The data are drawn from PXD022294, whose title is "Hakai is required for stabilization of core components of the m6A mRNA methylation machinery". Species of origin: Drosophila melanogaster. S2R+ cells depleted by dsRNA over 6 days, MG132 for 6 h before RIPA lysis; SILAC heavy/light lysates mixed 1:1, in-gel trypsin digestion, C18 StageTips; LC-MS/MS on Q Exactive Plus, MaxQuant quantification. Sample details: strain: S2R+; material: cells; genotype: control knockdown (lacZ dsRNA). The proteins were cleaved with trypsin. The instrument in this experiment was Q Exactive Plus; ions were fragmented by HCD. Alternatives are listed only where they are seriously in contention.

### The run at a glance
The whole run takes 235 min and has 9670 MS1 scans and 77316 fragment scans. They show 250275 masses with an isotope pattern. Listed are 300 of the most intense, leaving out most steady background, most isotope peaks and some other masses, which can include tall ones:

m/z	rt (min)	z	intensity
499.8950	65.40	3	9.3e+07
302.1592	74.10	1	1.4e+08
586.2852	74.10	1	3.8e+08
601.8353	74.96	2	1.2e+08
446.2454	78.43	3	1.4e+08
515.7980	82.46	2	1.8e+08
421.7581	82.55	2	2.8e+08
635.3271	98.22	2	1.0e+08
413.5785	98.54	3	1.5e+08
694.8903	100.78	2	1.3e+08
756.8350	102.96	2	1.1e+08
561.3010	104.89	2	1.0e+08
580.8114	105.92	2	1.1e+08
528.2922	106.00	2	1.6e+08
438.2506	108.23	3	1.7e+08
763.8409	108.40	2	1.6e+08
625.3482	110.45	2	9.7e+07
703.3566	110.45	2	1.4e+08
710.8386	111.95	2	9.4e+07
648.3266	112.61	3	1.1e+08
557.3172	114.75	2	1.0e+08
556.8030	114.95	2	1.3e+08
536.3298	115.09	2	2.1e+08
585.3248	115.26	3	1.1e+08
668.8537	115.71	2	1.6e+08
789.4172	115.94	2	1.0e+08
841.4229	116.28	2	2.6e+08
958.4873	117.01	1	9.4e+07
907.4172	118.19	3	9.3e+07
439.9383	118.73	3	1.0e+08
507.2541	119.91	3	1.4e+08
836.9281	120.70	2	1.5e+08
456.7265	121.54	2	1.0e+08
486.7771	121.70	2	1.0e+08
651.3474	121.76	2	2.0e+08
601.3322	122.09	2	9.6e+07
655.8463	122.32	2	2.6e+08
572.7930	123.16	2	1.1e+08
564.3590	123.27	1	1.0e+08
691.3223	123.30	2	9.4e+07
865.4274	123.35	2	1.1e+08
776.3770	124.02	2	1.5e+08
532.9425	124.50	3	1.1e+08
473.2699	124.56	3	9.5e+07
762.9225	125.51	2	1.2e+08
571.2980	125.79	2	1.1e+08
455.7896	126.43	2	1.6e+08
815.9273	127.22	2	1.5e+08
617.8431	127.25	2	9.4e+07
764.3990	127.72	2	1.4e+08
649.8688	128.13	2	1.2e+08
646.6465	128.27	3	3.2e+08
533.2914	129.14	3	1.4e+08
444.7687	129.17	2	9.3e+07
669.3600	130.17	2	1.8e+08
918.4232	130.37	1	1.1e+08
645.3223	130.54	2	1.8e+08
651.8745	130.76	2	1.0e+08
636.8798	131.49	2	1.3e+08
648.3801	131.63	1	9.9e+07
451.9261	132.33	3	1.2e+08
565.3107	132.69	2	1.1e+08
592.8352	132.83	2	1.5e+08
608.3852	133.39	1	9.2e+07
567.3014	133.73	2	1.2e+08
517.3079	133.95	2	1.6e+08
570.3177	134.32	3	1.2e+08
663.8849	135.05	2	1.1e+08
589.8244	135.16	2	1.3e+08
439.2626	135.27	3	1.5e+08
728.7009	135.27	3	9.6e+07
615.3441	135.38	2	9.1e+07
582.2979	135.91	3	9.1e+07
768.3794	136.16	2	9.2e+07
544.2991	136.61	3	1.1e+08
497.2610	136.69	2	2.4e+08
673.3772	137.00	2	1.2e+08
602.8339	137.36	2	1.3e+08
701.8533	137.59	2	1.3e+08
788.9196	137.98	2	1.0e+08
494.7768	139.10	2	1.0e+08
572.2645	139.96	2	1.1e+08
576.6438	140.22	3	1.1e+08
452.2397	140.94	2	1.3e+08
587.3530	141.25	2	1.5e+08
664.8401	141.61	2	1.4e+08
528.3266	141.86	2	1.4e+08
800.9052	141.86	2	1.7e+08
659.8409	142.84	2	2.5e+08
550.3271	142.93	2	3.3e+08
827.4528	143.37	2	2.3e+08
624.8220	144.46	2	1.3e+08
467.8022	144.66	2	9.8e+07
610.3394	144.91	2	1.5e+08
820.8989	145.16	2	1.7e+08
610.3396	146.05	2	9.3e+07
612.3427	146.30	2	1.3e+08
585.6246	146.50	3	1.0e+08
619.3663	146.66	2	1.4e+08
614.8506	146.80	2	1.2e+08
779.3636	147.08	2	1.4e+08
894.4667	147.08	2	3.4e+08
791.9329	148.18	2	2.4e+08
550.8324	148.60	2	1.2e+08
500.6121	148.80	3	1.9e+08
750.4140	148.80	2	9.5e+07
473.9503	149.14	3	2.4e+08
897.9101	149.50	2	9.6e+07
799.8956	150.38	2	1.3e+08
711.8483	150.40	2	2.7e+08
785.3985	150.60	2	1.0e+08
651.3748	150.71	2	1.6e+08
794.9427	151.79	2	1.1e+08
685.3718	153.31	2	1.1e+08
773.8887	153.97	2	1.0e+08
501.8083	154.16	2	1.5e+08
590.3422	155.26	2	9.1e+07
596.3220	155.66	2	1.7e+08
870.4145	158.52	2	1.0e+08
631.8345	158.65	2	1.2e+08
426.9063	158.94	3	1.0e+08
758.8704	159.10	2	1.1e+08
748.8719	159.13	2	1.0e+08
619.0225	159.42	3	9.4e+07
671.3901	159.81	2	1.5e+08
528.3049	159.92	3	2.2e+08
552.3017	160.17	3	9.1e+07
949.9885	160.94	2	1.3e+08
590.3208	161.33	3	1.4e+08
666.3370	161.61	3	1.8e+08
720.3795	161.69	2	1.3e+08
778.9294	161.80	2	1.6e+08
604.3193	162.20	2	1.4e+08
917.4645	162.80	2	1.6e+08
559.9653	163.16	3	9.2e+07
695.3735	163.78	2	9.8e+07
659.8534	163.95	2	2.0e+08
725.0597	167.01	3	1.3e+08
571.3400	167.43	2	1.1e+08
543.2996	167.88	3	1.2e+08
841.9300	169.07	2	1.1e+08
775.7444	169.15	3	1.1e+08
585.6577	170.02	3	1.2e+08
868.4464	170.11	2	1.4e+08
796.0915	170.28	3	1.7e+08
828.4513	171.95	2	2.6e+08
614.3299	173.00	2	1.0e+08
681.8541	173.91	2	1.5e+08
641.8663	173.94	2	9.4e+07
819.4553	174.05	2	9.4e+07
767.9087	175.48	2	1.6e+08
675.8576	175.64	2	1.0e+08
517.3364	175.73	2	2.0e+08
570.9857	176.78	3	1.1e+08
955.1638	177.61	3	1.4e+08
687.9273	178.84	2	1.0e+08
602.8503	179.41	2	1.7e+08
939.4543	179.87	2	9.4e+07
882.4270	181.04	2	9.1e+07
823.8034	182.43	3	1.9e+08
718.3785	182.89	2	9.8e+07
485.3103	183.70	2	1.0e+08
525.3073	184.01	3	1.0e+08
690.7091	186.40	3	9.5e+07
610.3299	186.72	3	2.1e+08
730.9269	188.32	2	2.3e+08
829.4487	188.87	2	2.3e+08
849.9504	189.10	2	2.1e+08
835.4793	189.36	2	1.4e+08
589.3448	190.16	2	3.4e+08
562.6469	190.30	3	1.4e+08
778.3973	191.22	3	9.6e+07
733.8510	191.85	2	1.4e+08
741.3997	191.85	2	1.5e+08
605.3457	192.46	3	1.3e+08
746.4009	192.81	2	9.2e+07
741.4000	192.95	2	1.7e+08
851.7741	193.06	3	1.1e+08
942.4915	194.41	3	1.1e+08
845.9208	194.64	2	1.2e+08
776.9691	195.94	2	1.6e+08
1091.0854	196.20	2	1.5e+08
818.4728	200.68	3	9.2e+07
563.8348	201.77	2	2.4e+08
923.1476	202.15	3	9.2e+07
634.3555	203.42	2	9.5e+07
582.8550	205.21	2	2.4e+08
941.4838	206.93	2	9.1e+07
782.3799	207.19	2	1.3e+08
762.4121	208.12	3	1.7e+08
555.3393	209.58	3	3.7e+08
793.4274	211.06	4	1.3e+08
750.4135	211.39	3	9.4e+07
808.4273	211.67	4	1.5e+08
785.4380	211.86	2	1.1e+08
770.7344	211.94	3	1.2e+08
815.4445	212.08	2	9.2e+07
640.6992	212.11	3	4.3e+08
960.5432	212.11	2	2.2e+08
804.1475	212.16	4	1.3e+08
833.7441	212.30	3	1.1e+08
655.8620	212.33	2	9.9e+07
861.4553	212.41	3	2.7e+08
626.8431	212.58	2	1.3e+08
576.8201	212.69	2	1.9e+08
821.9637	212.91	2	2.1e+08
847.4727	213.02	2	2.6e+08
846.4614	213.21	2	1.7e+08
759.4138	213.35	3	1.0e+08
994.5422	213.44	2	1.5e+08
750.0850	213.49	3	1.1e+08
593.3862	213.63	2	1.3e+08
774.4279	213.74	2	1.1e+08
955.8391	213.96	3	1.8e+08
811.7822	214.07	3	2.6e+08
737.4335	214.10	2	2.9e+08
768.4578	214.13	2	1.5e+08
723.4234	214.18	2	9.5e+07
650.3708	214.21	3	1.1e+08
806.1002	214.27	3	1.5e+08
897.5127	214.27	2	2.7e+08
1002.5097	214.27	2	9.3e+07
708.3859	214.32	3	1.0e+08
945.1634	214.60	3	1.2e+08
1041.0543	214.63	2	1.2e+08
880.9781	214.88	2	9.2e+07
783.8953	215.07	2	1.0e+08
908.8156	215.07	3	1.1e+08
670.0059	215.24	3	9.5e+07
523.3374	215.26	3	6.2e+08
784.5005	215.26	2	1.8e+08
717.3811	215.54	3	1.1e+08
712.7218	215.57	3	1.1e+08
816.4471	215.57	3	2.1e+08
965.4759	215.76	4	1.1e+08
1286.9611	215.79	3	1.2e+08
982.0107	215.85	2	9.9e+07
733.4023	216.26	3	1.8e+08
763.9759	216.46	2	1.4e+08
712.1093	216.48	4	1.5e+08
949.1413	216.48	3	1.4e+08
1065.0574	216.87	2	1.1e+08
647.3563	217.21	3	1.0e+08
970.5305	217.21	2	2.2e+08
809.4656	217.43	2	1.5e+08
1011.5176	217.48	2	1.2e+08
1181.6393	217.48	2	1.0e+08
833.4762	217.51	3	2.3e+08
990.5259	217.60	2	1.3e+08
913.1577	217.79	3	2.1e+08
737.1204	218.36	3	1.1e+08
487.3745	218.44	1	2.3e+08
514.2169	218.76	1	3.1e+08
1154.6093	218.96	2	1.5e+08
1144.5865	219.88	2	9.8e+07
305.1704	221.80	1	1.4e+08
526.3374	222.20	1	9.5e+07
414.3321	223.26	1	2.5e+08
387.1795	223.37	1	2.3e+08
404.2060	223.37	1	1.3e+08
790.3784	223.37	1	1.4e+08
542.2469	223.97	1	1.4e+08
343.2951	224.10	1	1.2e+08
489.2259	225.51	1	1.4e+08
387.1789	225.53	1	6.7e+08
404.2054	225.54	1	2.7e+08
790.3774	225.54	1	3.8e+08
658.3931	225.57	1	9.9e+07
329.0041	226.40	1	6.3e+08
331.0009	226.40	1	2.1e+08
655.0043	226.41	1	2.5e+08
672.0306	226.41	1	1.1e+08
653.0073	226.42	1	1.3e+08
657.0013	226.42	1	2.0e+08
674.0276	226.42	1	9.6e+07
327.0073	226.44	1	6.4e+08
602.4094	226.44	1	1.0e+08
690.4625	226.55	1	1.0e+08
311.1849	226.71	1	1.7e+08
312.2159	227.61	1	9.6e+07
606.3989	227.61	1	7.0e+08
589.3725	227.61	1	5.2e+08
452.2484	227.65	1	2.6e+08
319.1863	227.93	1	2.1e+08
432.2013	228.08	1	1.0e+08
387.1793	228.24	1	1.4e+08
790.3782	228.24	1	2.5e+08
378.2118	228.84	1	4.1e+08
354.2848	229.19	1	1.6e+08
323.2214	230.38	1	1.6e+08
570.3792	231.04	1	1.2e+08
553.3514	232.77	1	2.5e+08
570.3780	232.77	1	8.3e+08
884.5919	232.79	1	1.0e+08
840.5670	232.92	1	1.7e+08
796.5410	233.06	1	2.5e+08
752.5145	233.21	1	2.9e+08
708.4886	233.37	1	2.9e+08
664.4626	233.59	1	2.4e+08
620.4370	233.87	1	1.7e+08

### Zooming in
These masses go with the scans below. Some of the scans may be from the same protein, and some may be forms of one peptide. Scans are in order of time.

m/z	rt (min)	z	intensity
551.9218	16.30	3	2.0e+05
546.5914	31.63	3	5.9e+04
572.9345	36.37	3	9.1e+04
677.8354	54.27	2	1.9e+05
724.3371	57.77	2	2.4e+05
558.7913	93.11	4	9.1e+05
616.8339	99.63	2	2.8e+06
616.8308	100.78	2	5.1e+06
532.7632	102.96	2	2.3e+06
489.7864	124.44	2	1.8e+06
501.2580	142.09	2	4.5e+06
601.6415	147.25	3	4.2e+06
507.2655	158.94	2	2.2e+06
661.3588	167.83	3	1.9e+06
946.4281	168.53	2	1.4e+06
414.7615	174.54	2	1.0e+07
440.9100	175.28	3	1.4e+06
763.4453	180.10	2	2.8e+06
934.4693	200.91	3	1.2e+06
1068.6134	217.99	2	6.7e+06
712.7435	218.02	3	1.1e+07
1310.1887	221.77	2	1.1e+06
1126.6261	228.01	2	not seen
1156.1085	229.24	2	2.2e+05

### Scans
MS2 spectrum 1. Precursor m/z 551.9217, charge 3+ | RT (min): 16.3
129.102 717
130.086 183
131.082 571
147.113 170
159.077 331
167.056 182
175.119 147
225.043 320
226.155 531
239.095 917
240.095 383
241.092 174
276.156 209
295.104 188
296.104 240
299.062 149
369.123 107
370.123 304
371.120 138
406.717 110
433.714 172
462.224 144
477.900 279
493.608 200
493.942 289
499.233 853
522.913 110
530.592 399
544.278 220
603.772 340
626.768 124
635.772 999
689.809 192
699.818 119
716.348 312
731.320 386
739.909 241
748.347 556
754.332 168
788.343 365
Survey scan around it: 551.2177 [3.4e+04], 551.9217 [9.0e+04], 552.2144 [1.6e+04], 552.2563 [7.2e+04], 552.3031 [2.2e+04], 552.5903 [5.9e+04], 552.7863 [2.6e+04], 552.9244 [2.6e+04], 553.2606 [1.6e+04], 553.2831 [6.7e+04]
Possible sequences:
1. SAPKPTM(+15.99)HGPGGDEEK (prob. 90%)
Peak labels: [(129.102, "y1-H2O"), (130.086, "y1-NH3"), (131.082, "a2"), (147.113, "y1"), (159.077, "b2"), (276.156, "y2"), (433.714, "b8++"), (462.224, "b9++"), (499.233, "y14+++"), (522.913, "y15+++"), (530.592, "p-CH4SO+++"), (603.772, "y12-CH4SO++"), (626.768, "y12-H2O++"), (635.772, "y12++"), (689.809, "b14++"), (699.818, "y13++"), (716.348, "y14-CH4SO++"), (731.320, "y7"), (748.347, "y14++"), (754.332, "b15++"), (788.343, "y8")]

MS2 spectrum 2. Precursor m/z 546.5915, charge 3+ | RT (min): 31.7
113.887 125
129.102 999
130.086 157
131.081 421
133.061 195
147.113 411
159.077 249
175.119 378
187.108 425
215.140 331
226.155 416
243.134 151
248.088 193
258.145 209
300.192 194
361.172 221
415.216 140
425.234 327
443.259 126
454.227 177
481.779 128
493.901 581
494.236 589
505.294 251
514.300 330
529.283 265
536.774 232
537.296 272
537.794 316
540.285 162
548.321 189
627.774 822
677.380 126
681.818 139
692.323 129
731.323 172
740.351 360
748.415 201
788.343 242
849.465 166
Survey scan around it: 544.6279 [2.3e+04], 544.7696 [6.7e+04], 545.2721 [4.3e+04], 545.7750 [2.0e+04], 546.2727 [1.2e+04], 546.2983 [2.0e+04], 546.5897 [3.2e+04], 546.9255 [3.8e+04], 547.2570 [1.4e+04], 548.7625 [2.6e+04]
Against scan 1, this peptide measures about 15.99 Da lighter. Recurring here: scan 1's b2, y1, y7 and y8. Shifted by that mass, divided by the ion's charge: that scan's b9++ to 454.227, y12++ to 627.774, y14++ to 740.351, y14+++ to 493.901.
Possible sequences:
1. SAPKPTMHGPGGDEEK (prob. 90%)
Peak labels: [(129.102, "y1-H2O"), (130.086, "y1-NH3"), (131.081, "a2"), (147.113, "y1"), (159.077, "b2"), (258.145, "y2-H2O"), (454.227, "b9++"), (493.901, "y14+++"), (494.236, "b10-NH3++"), (627.774, "y12++"), (731.323, "y7"), (740.351, "y14++"), (788.343, "y8")]

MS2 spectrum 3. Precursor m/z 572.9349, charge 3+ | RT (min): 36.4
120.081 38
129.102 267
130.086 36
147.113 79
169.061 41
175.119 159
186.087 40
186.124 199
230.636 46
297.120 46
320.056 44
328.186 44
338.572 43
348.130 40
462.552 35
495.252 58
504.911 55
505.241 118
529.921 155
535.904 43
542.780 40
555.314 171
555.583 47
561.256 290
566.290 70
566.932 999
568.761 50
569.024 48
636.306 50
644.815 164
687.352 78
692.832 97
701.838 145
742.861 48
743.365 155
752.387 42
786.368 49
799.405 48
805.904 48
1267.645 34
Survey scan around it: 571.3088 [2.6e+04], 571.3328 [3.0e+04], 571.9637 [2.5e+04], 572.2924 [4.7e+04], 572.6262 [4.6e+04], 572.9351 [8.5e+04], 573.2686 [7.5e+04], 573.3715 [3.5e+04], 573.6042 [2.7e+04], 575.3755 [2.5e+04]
Possible sequences: unknown

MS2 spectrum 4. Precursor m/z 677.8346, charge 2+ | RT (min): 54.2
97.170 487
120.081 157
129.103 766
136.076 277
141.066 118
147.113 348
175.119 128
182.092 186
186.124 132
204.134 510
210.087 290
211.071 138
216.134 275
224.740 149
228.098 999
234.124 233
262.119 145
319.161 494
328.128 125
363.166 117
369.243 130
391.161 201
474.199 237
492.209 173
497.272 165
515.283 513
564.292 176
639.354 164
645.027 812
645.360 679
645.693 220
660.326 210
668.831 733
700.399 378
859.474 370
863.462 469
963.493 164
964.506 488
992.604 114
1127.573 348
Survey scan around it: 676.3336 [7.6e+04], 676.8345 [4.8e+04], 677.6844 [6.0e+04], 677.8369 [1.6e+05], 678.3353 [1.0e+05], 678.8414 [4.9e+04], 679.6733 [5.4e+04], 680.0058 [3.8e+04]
Possible sequences: unassigned

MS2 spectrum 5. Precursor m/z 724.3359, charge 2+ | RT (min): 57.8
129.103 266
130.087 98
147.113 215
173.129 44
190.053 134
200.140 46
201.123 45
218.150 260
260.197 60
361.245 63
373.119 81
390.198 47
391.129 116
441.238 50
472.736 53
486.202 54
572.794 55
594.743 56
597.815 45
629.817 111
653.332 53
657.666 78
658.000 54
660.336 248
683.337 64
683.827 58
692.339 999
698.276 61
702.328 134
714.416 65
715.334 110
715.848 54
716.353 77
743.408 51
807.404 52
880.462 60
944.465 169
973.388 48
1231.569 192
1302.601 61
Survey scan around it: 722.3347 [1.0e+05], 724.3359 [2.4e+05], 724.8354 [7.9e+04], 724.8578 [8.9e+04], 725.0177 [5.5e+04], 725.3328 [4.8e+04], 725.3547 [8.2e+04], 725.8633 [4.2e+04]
Possible sequences:
1. (+42.01)-M(+15.99)NSIHM(+15.99)NANTLK (prob. 99%)
Peak labels: [(129.103, "y1-H2O"), (130.087, "y1-NH3"), (147.113, "y1"), (190.053, "b1"), (260.197, "y2"), (361.245, "y3"), (373.119, "b3-H2O"), (391.129, "b3"), (472.736, "y8++"), (486.202, "b4-H2O"), (572.794, "y10++"), (594.743, "b10++"), (597.815, "y11-CH4SO++"), (629.817, "y11++"), (692.339, "p-CH4SO++"), (715.334, "p-H2O++"), (743.408, "y7-CH4SO"), (807.404, "y7"), (880.462, "y8-CH4SO"), (944.465, "y8"), (973.388, "b8")]

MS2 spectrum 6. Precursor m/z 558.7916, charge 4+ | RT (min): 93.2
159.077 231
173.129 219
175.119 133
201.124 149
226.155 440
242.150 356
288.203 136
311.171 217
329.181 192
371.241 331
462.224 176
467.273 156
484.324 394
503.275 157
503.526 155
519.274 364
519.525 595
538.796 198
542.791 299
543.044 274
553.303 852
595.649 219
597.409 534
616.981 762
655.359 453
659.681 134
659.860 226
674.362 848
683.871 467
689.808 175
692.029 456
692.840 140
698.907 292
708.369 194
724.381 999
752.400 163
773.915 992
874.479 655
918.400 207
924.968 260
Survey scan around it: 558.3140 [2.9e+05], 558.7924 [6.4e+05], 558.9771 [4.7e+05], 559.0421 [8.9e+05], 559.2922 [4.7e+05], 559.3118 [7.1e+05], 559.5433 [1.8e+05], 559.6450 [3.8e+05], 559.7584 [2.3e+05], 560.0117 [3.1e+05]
Compared with scan 1, the neutral mass is about 578.39 Da heavier. Recurring here: that scan's b2, b9++ and b14++. Shifted by that mass, divided by the ion's charge: scan 1's y12++ to 924.968 (y17++ here), y14+++ to 692.029 (y19+++ here).
Possible sequences:
1. SAPKPTM(+15.99)HGPGGDEEKLLPRV (prob. 99%)
Peak labels: [(159.077, "b2"), (371.241, "y3"), (462.224, "b9++"), (484.324, "y4"), (519.274, "y19++++"), (519.525, "y19++++ isotope"), (542.791, "p-CH4SO++++"), (543.044, "p-CH4SO++++ isotope"), (597.409, "y5"), (616.981, "y17+++"), (655.359, "y12++"), (659.681, "y18+++"), (683.871, "y13++"), (689.808, "b14++"), (692.029, "y19+++"), (752.400, "y14++"), (924.968, "y17++")]

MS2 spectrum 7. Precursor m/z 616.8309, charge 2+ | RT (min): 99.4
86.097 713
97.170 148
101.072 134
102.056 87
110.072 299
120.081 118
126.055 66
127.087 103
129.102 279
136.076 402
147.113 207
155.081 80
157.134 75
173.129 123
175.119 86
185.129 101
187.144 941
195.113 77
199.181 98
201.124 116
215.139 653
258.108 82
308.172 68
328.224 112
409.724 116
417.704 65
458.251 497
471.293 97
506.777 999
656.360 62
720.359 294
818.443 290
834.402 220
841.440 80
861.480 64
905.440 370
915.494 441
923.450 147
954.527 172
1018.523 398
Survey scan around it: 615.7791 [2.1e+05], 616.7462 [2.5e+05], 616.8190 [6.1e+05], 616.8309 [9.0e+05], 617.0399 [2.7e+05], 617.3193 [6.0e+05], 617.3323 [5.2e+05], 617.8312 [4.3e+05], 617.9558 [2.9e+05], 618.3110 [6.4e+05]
Possible sequences:
1. TIIANPM(+15.99)DTLK (prob. 99%)
Peak labels: [(86.097, "imm. L/I"), (129.102, "y1-H2O"), (147.113, "y1"), (157.134, "int. IA-CO"), (185.129, "int. IA"), (187.144, "a2"), (215.139, "b2"), (328.224, "b3"), (417.704, "y7++"), (656.360, "y6-CH4SO"), (720.359, "y6"), (834.402, "y7"), (841.440, "y8-CH4SO"), (905.440, "y8"), (954.527, "y9-CH4SO"), (1018.523, "y9")]

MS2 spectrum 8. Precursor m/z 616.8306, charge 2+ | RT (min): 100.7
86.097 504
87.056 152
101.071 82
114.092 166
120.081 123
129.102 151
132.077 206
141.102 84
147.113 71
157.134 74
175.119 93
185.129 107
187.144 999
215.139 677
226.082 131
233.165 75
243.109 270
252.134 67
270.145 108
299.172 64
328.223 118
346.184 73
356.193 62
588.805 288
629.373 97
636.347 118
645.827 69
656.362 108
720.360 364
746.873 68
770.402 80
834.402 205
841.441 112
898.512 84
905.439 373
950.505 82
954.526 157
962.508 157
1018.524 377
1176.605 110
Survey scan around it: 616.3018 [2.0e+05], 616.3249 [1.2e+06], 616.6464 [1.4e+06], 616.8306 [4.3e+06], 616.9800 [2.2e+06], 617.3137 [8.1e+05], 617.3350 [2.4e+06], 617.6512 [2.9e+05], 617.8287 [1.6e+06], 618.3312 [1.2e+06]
The same precursor as scan 7. The peaks in common include that scan's b2, b3, y1, y6, y7, y8 and y9.
Possible sequences:
1. TIIANPM(+15.99)DTLK (prob. 99%)
Peak labels: [(86.097, "imm. L/I"), (87.056, "imm. N"), (129.102, "y1-H2O"), (147.113, "y1"), (157.134, "int. IA-CO"), (185.129, "int. IA"), (187.144, "a2"), (215.139, "b2"), (299.172, "int. IAN"), (328.223, "b3"), (656.362, "y6-CH4SO"), (720.360, "y6"), (770.402, "y7-CH4SO"), (834.402, "y7"), (841.441, "y8-CH4SO"), (905.439, "y8"), (954.526, "y9-CH4SO"), (1018.524, "y9")]

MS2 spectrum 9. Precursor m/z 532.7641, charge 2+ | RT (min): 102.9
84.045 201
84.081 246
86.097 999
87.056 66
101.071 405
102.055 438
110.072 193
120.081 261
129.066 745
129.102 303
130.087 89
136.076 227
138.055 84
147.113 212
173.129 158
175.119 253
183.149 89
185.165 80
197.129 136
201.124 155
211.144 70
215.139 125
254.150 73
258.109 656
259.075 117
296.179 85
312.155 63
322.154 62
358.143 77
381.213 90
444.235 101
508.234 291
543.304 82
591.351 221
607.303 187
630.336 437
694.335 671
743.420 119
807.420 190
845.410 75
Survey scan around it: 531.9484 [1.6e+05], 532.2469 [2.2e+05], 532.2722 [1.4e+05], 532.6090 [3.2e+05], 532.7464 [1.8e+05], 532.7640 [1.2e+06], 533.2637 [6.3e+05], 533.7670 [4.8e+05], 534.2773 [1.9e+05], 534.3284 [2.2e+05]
Possible sequences:
1. GAEISVWM(+15.99)R (prob. 99%)
Peak labels: [(84.045, "imm. E-H2O"), (86.097, "imm. L/I"), (101.071, "a2"), (102.055, "imm. E"), (129.066, "b2"), (173.129, "int. IS-CO"), (175.119, "y1"), (201.124, "int. IS"), (258.109, "b3"), (322.154, "y2"), (444.235, "y3-CH4SO"), (508.234, "y3"), (543.304, "y4-CH4SO"), (607.303, "y4"), (630.336, "y5-CH4SO"), (694.335, "y5"), (743.420, "y6-CH4SO"), (807.420, "y6")]

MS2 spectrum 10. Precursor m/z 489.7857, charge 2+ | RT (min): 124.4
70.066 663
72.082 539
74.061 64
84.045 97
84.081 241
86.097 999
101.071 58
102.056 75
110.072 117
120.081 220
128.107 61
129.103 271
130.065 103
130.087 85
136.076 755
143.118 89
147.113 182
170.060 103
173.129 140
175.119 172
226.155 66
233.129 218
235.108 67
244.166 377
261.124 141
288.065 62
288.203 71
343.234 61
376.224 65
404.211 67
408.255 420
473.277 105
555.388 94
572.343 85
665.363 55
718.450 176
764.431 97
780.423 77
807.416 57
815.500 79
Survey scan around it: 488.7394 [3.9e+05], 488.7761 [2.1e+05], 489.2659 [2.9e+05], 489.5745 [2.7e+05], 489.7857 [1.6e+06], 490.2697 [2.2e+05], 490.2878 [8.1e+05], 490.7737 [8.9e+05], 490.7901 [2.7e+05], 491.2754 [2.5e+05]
Possible sequences:
1. YPYLVVPK (prob. 99%)
Peak labels: [(70.066, "imm. P"), (72.082, "imm. V"), (84.081, "imm. K-NH3"), (86.097, "imm. L/I"), (129.103, "y1-H2O"), (130.087, "y1-NH3"), (136.076, "imm. Y"), (147.113, "y1"), (226.155, "y2-H2O"), (233.129, "a2"), (244.166, "y2"), (261.124, "b2"), (343.234, "y3"), (376.224, "int. YLV"), (408.255, "y7++"), (473.277, "int. PYLV"), (555.388, "y5"), (572.343, "int. PYLVV"), (718.450, "y6"), (815.500, "y7")]

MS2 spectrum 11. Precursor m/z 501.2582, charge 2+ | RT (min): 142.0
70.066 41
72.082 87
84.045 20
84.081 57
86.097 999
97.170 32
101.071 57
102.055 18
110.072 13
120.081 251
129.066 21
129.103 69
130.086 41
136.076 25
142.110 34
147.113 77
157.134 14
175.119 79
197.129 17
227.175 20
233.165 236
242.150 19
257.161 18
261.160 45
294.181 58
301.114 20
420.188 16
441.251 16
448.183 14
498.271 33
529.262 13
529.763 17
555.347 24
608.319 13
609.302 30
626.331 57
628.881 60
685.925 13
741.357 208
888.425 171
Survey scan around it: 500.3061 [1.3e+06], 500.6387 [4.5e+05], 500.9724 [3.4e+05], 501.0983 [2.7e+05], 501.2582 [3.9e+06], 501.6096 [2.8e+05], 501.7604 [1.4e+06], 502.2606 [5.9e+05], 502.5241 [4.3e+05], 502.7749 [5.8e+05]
Possible sequences:
1. IFDQGFFK (prob. 99%)
Peak labels: [(84.045, "imm. Q-NH3"), (84.081, "imm. K-NH3"), (86.097, "imm. L/I"), (101.071, "imm. Q"), (120.081, "imm. F"), (129.103, "y1-H2O"), (130.086, "y1-NH3"), (147.113, "y1"), (233.165, "a2"), (261.160, "b2"), (294.181, "y2"), (301.114, "int. DQG"), (441.251, "y3"), (448.183, "int. FDQG"), (498.271, "y4"), (609.302, "y5-NH3"), (626.331, "y5"), (741.357, "y6"), (888.425, "y7")]

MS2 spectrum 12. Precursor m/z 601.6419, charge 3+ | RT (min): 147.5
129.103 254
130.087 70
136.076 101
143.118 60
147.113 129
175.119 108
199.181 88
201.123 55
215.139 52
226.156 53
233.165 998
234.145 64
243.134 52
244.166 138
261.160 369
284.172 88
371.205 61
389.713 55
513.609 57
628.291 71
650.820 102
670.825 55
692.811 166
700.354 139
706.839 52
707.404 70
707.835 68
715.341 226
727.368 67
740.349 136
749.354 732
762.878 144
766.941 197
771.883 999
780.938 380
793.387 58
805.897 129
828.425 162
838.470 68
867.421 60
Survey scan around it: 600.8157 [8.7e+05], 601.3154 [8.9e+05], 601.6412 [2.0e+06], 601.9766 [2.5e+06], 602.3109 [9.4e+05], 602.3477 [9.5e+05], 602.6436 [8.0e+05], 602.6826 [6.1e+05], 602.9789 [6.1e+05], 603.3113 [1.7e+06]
Possible sequences: no reliable match

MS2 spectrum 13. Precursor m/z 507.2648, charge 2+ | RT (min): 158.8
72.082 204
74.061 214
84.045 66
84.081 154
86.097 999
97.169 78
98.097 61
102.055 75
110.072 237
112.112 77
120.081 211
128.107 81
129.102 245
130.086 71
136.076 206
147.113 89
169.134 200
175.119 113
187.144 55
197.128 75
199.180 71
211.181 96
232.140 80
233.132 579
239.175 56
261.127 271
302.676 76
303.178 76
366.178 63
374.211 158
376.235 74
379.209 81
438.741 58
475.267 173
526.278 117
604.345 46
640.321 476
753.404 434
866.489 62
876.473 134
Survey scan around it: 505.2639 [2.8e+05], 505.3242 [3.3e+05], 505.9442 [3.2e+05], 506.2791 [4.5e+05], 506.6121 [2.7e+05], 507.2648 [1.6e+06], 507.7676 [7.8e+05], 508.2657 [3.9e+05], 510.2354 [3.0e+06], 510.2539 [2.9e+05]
Possible sequences:
1. M(+15.99)LINFFGR (prob. 99%)
Peak labels: [(86.097, "imm. L/I"), (120.081, "imm. F"), (175.119, "y1"), (197.128, "b2-CH4SO"), (232.140, "y2"), (233.132, "a2"), (261.127, "b2"), (374.211, "b3"), (379.209, "y3"), (475.267, "p-CH4SO++"), (526.278, "y4"), (640.321, "y5"), (753.404, "y6"), (866.489, "y7")]

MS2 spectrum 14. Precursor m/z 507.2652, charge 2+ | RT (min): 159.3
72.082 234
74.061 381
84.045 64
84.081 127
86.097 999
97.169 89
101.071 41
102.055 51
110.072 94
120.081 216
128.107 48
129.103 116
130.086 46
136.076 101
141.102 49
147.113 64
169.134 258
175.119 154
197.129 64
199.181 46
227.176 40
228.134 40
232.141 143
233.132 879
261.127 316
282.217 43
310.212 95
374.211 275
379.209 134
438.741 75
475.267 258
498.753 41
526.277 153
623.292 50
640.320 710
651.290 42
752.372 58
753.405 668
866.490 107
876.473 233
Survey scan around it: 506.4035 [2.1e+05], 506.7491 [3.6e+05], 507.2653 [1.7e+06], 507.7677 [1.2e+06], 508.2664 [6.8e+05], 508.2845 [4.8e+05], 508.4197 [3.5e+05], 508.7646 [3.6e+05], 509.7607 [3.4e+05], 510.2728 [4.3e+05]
Same precursor as scan 13 and at about the same time. The peaks in common include that scan's b3, y1, y2, y3, y4, y5, y6 and y7.
Possible sequences:
1. M(+15.99)LINFFGR (prob. 99%)
Peak labels: [(86.097, "imm. L/I"), (120.081, "imm. F"), (175.119, "y1"), (197.129, "b2-CH4SO"), (199.181, "int. LI-CO"), (227.176, "int. LI"), (228.134, "int. IN"), (232.141, "y2"), (233.132, "a2"), (261.127, "b2"), (310.212, "b3-CH4SO"), (374.211, "b3"), (379.209, "y3"), (475.267, "p-CH4SO++"), (498.753, "p-NH3++"), (526.277, "y4"), (623.292, "y5-NH3"), (640.320, "y5"), (753.405, "y6"), (866.490, "y7")]

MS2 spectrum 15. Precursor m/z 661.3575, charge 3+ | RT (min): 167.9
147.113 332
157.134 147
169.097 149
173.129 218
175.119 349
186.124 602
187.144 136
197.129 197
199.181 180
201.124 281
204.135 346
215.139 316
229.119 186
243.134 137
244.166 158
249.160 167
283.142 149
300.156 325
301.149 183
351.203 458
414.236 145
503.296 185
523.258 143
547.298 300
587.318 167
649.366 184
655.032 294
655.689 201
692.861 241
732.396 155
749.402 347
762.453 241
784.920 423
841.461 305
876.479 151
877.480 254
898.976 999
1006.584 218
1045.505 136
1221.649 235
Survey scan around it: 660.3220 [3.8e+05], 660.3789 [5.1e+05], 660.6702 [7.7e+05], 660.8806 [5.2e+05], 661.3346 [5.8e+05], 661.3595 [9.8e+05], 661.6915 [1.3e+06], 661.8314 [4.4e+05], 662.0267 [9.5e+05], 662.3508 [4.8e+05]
Possible sequences:
1. GKDLALYSEKDLANIFGK (prob. 99%)
Peak labels: [(147.113, "y1"), (169.097, "b2-NH3"), (186.124, "b2"), (201.124, "int. DL-CO"), (204.135, "y2"), (229.119, "int. DL"), (283.142, "b3-H2O"), (300.156, "int. DLA"), (301.149, "b3"), (351.203, "y3"), (414.236, "b4"), (503.296, "y9++"), (649.366, "y6"), (655.689, "p-NH3+++"), (692.861, "y12++"), (749.402, "y13++"), (762.453, "y7"), (784.920, "y14++"), (841.461, "y15++"), (877.480, "y8"), (898.976, "y16++"), (1221.649, "y11")]

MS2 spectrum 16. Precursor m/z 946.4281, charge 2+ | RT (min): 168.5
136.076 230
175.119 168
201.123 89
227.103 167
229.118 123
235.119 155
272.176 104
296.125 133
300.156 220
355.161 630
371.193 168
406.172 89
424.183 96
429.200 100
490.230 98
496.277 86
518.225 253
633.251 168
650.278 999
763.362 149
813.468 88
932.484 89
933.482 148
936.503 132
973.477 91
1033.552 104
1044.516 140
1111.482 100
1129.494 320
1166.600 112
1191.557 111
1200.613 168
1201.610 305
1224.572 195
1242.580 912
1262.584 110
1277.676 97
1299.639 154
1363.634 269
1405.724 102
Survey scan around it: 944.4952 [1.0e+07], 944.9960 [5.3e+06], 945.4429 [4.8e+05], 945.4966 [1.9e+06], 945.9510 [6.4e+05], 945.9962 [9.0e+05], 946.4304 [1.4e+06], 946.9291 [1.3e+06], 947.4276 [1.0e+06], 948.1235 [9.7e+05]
Possible sequences: no confident match

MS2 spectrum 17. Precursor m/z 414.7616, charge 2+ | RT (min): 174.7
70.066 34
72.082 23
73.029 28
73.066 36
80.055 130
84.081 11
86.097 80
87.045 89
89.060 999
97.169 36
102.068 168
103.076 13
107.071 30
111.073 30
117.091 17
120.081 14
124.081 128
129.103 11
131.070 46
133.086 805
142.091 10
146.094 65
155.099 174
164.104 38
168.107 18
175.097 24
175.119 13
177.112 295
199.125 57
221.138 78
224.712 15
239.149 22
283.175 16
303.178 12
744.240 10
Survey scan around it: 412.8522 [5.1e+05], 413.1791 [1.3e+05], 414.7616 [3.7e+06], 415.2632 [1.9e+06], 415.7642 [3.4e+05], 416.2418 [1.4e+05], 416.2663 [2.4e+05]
Possible sequences: unknown

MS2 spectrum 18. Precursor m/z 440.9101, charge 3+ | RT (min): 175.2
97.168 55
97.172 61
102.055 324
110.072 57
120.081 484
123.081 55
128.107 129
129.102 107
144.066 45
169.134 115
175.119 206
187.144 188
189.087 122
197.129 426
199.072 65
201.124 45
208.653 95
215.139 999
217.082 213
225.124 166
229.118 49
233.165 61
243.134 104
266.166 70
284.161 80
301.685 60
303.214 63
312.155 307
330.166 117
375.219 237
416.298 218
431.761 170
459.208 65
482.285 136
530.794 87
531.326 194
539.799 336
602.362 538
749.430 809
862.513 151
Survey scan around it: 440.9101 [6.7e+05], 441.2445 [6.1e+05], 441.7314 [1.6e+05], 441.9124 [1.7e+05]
Possible sequences:
1. IDEVEFTALKR (prob. 65%)
2. other (prob. 35%)
Peak labels: [(102.055, "imm. E"), (120.081, "imm. F"), (175.119, "y1"), (201.124, "a2"), (208.653, "y3++"), (229.118, "b2"), (303.214, "y2"), (330.166, "a3"), (416.298, "y3"), (482.285, "y8++")]

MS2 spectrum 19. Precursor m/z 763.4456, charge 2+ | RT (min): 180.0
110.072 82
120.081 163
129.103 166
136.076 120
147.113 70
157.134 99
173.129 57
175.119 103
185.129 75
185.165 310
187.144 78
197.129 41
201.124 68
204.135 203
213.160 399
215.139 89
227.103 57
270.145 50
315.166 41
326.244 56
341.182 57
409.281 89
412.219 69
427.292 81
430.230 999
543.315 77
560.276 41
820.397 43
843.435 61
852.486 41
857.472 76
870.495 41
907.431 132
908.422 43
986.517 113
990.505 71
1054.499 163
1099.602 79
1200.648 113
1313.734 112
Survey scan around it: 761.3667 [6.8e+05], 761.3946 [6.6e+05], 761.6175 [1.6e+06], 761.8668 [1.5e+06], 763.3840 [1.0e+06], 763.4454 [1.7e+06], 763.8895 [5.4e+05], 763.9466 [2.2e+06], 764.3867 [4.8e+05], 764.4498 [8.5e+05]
Possible sequences:
1. IVLTLENSLIPEGK (prob. 99%)
Peak labels: [(129.103, "y1-H2O"), (147.113, "y1"), (173.129, "int. SL-CO"), (185.165, "a2"), (187.144, "int. LT-CO"), (197.129, "int. LT-H2O"), (201.124, "int. SL"), (204.135, "y2"), (213.160, "b2"), (215.139, "int. LT"), (227.103, "int. PE"), (315.166, "y3-H2O"), (326.244, "b3"), (409.281, "b4-H2O"), (412.219, "y4-H2O"), (427.292, "b4"), (430.230, "y4"), (543.315, "y5"), (852.486, "b8-H2O"), (857.472, "y8"), (870.495, "b8"), (986.517, "y9"), (1099.602, "y10"), (1200.648, "y11"), (1313.734, "y12")]

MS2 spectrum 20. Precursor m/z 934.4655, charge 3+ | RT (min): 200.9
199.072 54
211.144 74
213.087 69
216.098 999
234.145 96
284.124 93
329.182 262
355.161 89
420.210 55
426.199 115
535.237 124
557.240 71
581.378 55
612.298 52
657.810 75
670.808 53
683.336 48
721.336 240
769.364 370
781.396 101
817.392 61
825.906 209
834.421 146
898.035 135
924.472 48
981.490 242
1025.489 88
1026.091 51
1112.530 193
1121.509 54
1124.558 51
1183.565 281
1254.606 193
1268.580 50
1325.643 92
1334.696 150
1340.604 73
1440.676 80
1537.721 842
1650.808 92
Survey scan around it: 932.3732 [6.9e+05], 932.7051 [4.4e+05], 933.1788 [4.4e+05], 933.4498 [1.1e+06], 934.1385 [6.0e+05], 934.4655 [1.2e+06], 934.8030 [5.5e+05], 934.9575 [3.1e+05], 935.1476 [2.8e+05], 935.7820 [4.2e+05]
Possible sequences: none found
A peptide near this m/z would explain some peaks: SQLPDAAAMFLSVDADSK, charge 2, m/z 933.45; its peaks: b2 216.098, y2 234.145, b3 329.182, y4 420.210, y5 535.237, b6 612.298, b7 683.336, y7 721.336, y8 834.421, y9 981.490, y10 1112.530, y11 1183.565, y12 1254.606, y13 1325.643, y14 1440.676, y15 1537.721, y16 1650.808

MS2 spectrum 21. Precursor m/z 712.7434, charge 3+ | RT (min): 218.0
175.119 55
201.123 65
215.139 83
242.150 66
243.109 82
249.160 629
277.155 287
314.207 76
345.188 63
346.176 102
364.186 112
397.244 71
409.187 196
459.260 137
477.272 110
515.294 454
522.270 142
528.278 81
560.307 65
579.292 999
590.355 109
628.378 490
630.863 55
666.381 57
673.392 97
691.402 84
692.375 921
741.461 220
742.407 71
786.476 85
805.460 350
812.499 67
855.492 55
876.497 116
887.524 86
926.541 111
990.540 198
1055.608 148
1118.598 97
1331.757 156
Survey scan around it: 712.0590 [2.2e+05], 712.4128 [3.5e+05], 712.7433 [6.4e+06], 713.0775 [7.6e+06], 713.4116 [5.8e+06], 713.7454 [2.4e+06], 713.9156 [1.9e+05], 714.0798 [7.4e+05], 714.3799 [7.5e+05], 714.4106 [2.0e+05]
Possible sequences:
1. YISLLTLTLQNAILGLSM(+15.99)R (prob. 99%)
Peak labels: [(175.119, "y1"), (201.123, "int. IS"), (215.139, "int. LT"), (242.150, "int. LQ"), (243.109, "int. QN"), (249.160, "a2"), (277.155, "b2"), (314.207, "int. ISL"), (345.188, "y3-CH4SO"), (346.176, "b3-H2O"), (364.186, "b3"), (409.187, "y3"), (459.260, "b4-H2O"), (477.272, "b4"), (515.294, "y5-CH4SO"), (522.270, "y4"), (579.292, "y5"), (590.355, "b5"), (628.378, "y6-CH4SO"), (673.392, "b6-H2O"), (691.402, "b6"), (692.375, "y6"), (741.461, "y7-CH4SO"), (786.476, "b7-H2O"), (805.460, "y7"), (812.499, "y8-CH4SO"), (876.497, "y8"), (887.524, "b8-H2O"), (926.541, "y9-CH4SO"), (990.540, "y9"), (1118.598, "y10"), (1331.757, "b12")]

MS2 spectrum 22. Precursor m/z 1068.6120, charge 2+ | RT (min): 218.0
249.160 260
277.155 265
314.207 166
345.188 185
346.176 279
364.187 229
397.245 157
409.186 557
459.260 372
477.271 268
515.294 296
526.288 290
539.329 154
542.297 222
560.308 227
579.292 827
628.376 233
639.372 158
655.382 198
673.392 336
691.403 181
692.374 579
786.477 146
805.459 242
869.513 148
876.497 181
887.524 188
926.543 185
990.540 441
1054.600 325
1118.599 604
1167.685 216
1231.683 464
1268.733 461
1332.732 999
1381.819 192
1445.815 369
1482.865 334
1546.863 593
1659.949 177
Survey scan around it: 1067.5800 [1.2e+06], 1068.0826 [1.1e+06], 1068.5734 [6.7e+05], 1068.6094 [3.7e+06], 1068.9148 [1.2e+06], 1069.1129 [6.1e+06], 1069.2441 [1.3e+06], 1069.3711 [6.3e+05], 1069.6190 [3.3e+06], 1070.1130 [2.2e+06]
Same neutral mass as scan 21, at another charge and at about the same time. Recurring here: that scan's b6, y3, y5, y6, y7, y8, y9 and y10.
Possible sequences:
1. YISLLTLTLQNAILGLSM(+15.99)R (prob. 99%)
Peak labels: [(249.160, "a2"), (277.155, "b2"), (314.207, "int. ISL"), (345.188, "y3-CH4SO"), (346.176, "b3-H2O"), (364.187, "b3"), (409.186, "y3"), (459.260, "b4-H2O"), (477.271, "b4"), (515.294, "y5-CH4SO"), (579.292, "y5"), (628.376, "y6-CH4SO"), (673.392, "b6-H2O"), (691.403, "b6"), (692.374, "y6"), (786.477, "b7-H2O"), (805.459, "y7"), (876.497, "y8"), (887.524, "b8-H2O"), (926.543, "y9-CH4SO"), (990.540, "y9"), (1054.600, "y10-CH4SO"), (1118.599, "y10"), (1167.685, "y11-CH4SO"), (1231.683, "y11"), (1268.733, "y12-CH4SO"), (1332.732, "y12"), (1381.819, "y13-CH4SO"), (1445.815, "y13"), (1482.865, "y14-CH4SO"), (1546.863, "y14"), (1659.949, "y15")]

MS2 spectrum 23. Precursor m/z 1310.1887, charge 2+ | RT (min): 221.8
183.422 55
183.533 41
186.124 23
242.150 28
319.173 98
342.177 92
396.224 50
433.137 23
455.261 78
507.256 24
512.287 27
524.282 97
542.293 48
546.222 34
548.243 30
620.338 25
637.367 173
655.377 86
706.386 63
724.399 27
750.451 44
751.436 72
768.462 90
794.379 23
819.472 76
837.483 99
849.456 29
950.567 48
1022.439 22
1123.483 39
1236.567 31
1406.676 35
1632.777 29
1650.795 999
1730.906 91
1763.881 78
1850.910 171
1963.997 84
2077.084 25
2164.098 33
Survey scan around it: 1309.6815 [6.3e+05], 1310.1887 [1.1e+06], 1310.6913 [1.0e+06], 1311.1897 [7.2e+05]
Possible sequences:
1. NVQLSLLSIPFGLLTC(+125.05)FVNDGSR picked at isotope +1 (prob. 99%)
Peak labels: [(186.124, "a2"), (242.150, "int. QL"), (319.173, "y3"), (342.177, "b3"), (455.261, "b4"), (524.282, "b5-H2O"), (542.293, "b5"), (548.243, "y5"), (637.367, "b6-H2O"), (655.377, "b6"), (750.451, "b7-H2O"), (751.436, "b7-NH3"), (768.462, "b7"), (794.379, "y7"), (837.483, "b8-H2O"), (950.567, "b9-H2O"), (1022.439, "y8"), (1123.483, "y9"), (1236.567, "y10"), (1406.676, "y12"), (1632.777, "y14-H2O"), (1650.795, "y14"), (1763.881, "y15"), (1850.910, "y16"), (1963.997, "y17"), (2077.084, "y18"), (2164.098, "y19")]

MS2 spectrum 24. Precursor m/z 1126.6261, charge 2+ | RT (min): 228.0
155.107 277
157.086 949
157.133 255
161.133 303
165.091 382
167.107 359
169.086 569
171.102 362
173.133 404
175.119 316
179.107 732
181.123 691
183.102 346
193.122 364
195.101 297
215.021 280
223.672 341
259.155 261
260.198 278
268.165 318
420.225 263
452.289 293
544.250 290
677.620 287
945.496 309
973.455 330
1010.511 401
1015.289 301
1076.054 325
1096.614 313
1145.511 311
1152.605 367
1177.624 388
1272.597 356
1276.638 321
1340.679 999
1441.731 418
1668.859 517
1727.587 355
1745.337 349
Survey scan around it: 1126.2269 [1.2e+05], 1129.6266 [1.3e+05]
Possible sequences: no reliable match

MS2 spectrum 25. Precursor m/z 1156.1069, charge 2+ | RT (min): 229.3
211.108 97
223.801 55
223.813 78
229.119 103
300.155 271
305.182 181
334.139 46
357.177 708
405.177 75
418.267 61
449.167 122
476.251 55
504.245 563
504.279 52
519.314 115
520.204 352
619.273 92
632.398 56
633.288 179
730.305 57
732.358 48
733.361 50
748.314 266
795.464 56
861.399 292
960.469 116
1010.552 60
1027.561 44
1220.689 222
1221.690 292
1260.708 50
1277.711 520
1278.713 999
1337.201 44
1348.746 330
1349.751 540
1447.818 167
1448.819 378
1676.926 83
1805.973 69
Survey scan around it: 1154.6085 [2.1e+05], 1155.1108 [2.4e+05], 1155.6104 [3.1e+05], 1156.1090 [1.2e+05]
Possible sequences: no peptide assigned

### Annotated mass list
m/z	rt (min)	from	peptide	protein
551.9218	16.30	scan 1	SAPKPTM(+15.99)HGPGGDEEK	Ugalt
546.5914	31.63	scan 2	SAPKPTMHGPGGDEEK	Ugalt
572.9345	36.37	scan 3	unknown	-
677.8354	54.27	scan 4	unknown	-
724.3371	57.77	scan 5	(+42.01)-M(+15.99)NSIHM(+15.99)NANTLK	Ugalt
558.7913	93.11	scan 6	SAPKPTM(+15.99)HGPGGDEEKLLPRV	Ugalt
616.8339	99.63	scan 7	TIIANPM(+15.99)DTLK	Ugalt
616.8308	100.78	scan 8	TIIANPM(+15.99)DTLK	Ugalt
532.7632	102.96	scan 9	GAEISVWM(+15.99)R	Ugalt
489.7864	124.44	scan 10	YPYLVVPK	vret
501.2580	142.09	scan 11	IFDQGFFK	Ugalt
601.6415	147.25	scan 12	unknown	-
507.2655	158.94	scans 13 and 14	M(+15.99)LINFFGR	vret
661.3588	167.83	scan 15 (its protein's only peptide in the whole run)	GKDLALYSEKDLANIFGK	Uncharacterized protein, isoform A (A1ZBW6) (rests on one peptide)
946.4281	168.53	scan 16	unknown	-
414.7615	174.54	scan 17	unknown	-
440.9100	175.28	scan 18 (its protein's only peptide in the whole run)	IDEVEFTALKR (uncertain)	Uncharacterized protein (Q7KT77), if the peptide is right (rests on one peptide)
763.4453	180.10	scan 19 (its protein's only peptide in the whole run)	IVLTLENSLIPEGK	LD24704p (Q9W526) (rests on one peptide)
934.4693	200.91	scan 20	unknown	-
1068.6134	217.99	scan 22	YISLLTLTLQNAILGLSM(+15.99)R	Ugalt
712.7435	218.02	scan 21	YISLLTLTLQNAILGLSM(+15.99)R	Ugalt
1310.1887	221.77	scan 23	NVQLSLLSIPFGLLTC(+125.05)FVNDGSR picked at isotope +1	Ugalt
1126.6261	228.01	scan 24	unknown	-
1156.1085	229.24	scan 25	unknown	-

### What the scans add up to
- Scans 1, 2, 5, 6, 7, 8, 9, 11, 21, 22 and 23: 8 peptides of UDP-galactose transporter (Ugalt, Q9W4W6). These scans cover residues 1-31, 80-90, 218-257 and 337-357 of its 357 residues.
- Scans 10, 13 and 14: 2 peptides of Protein vreteno (vret, Q9VCU7). These scans cover residues 58-65 and 74-81 of its 691 residues.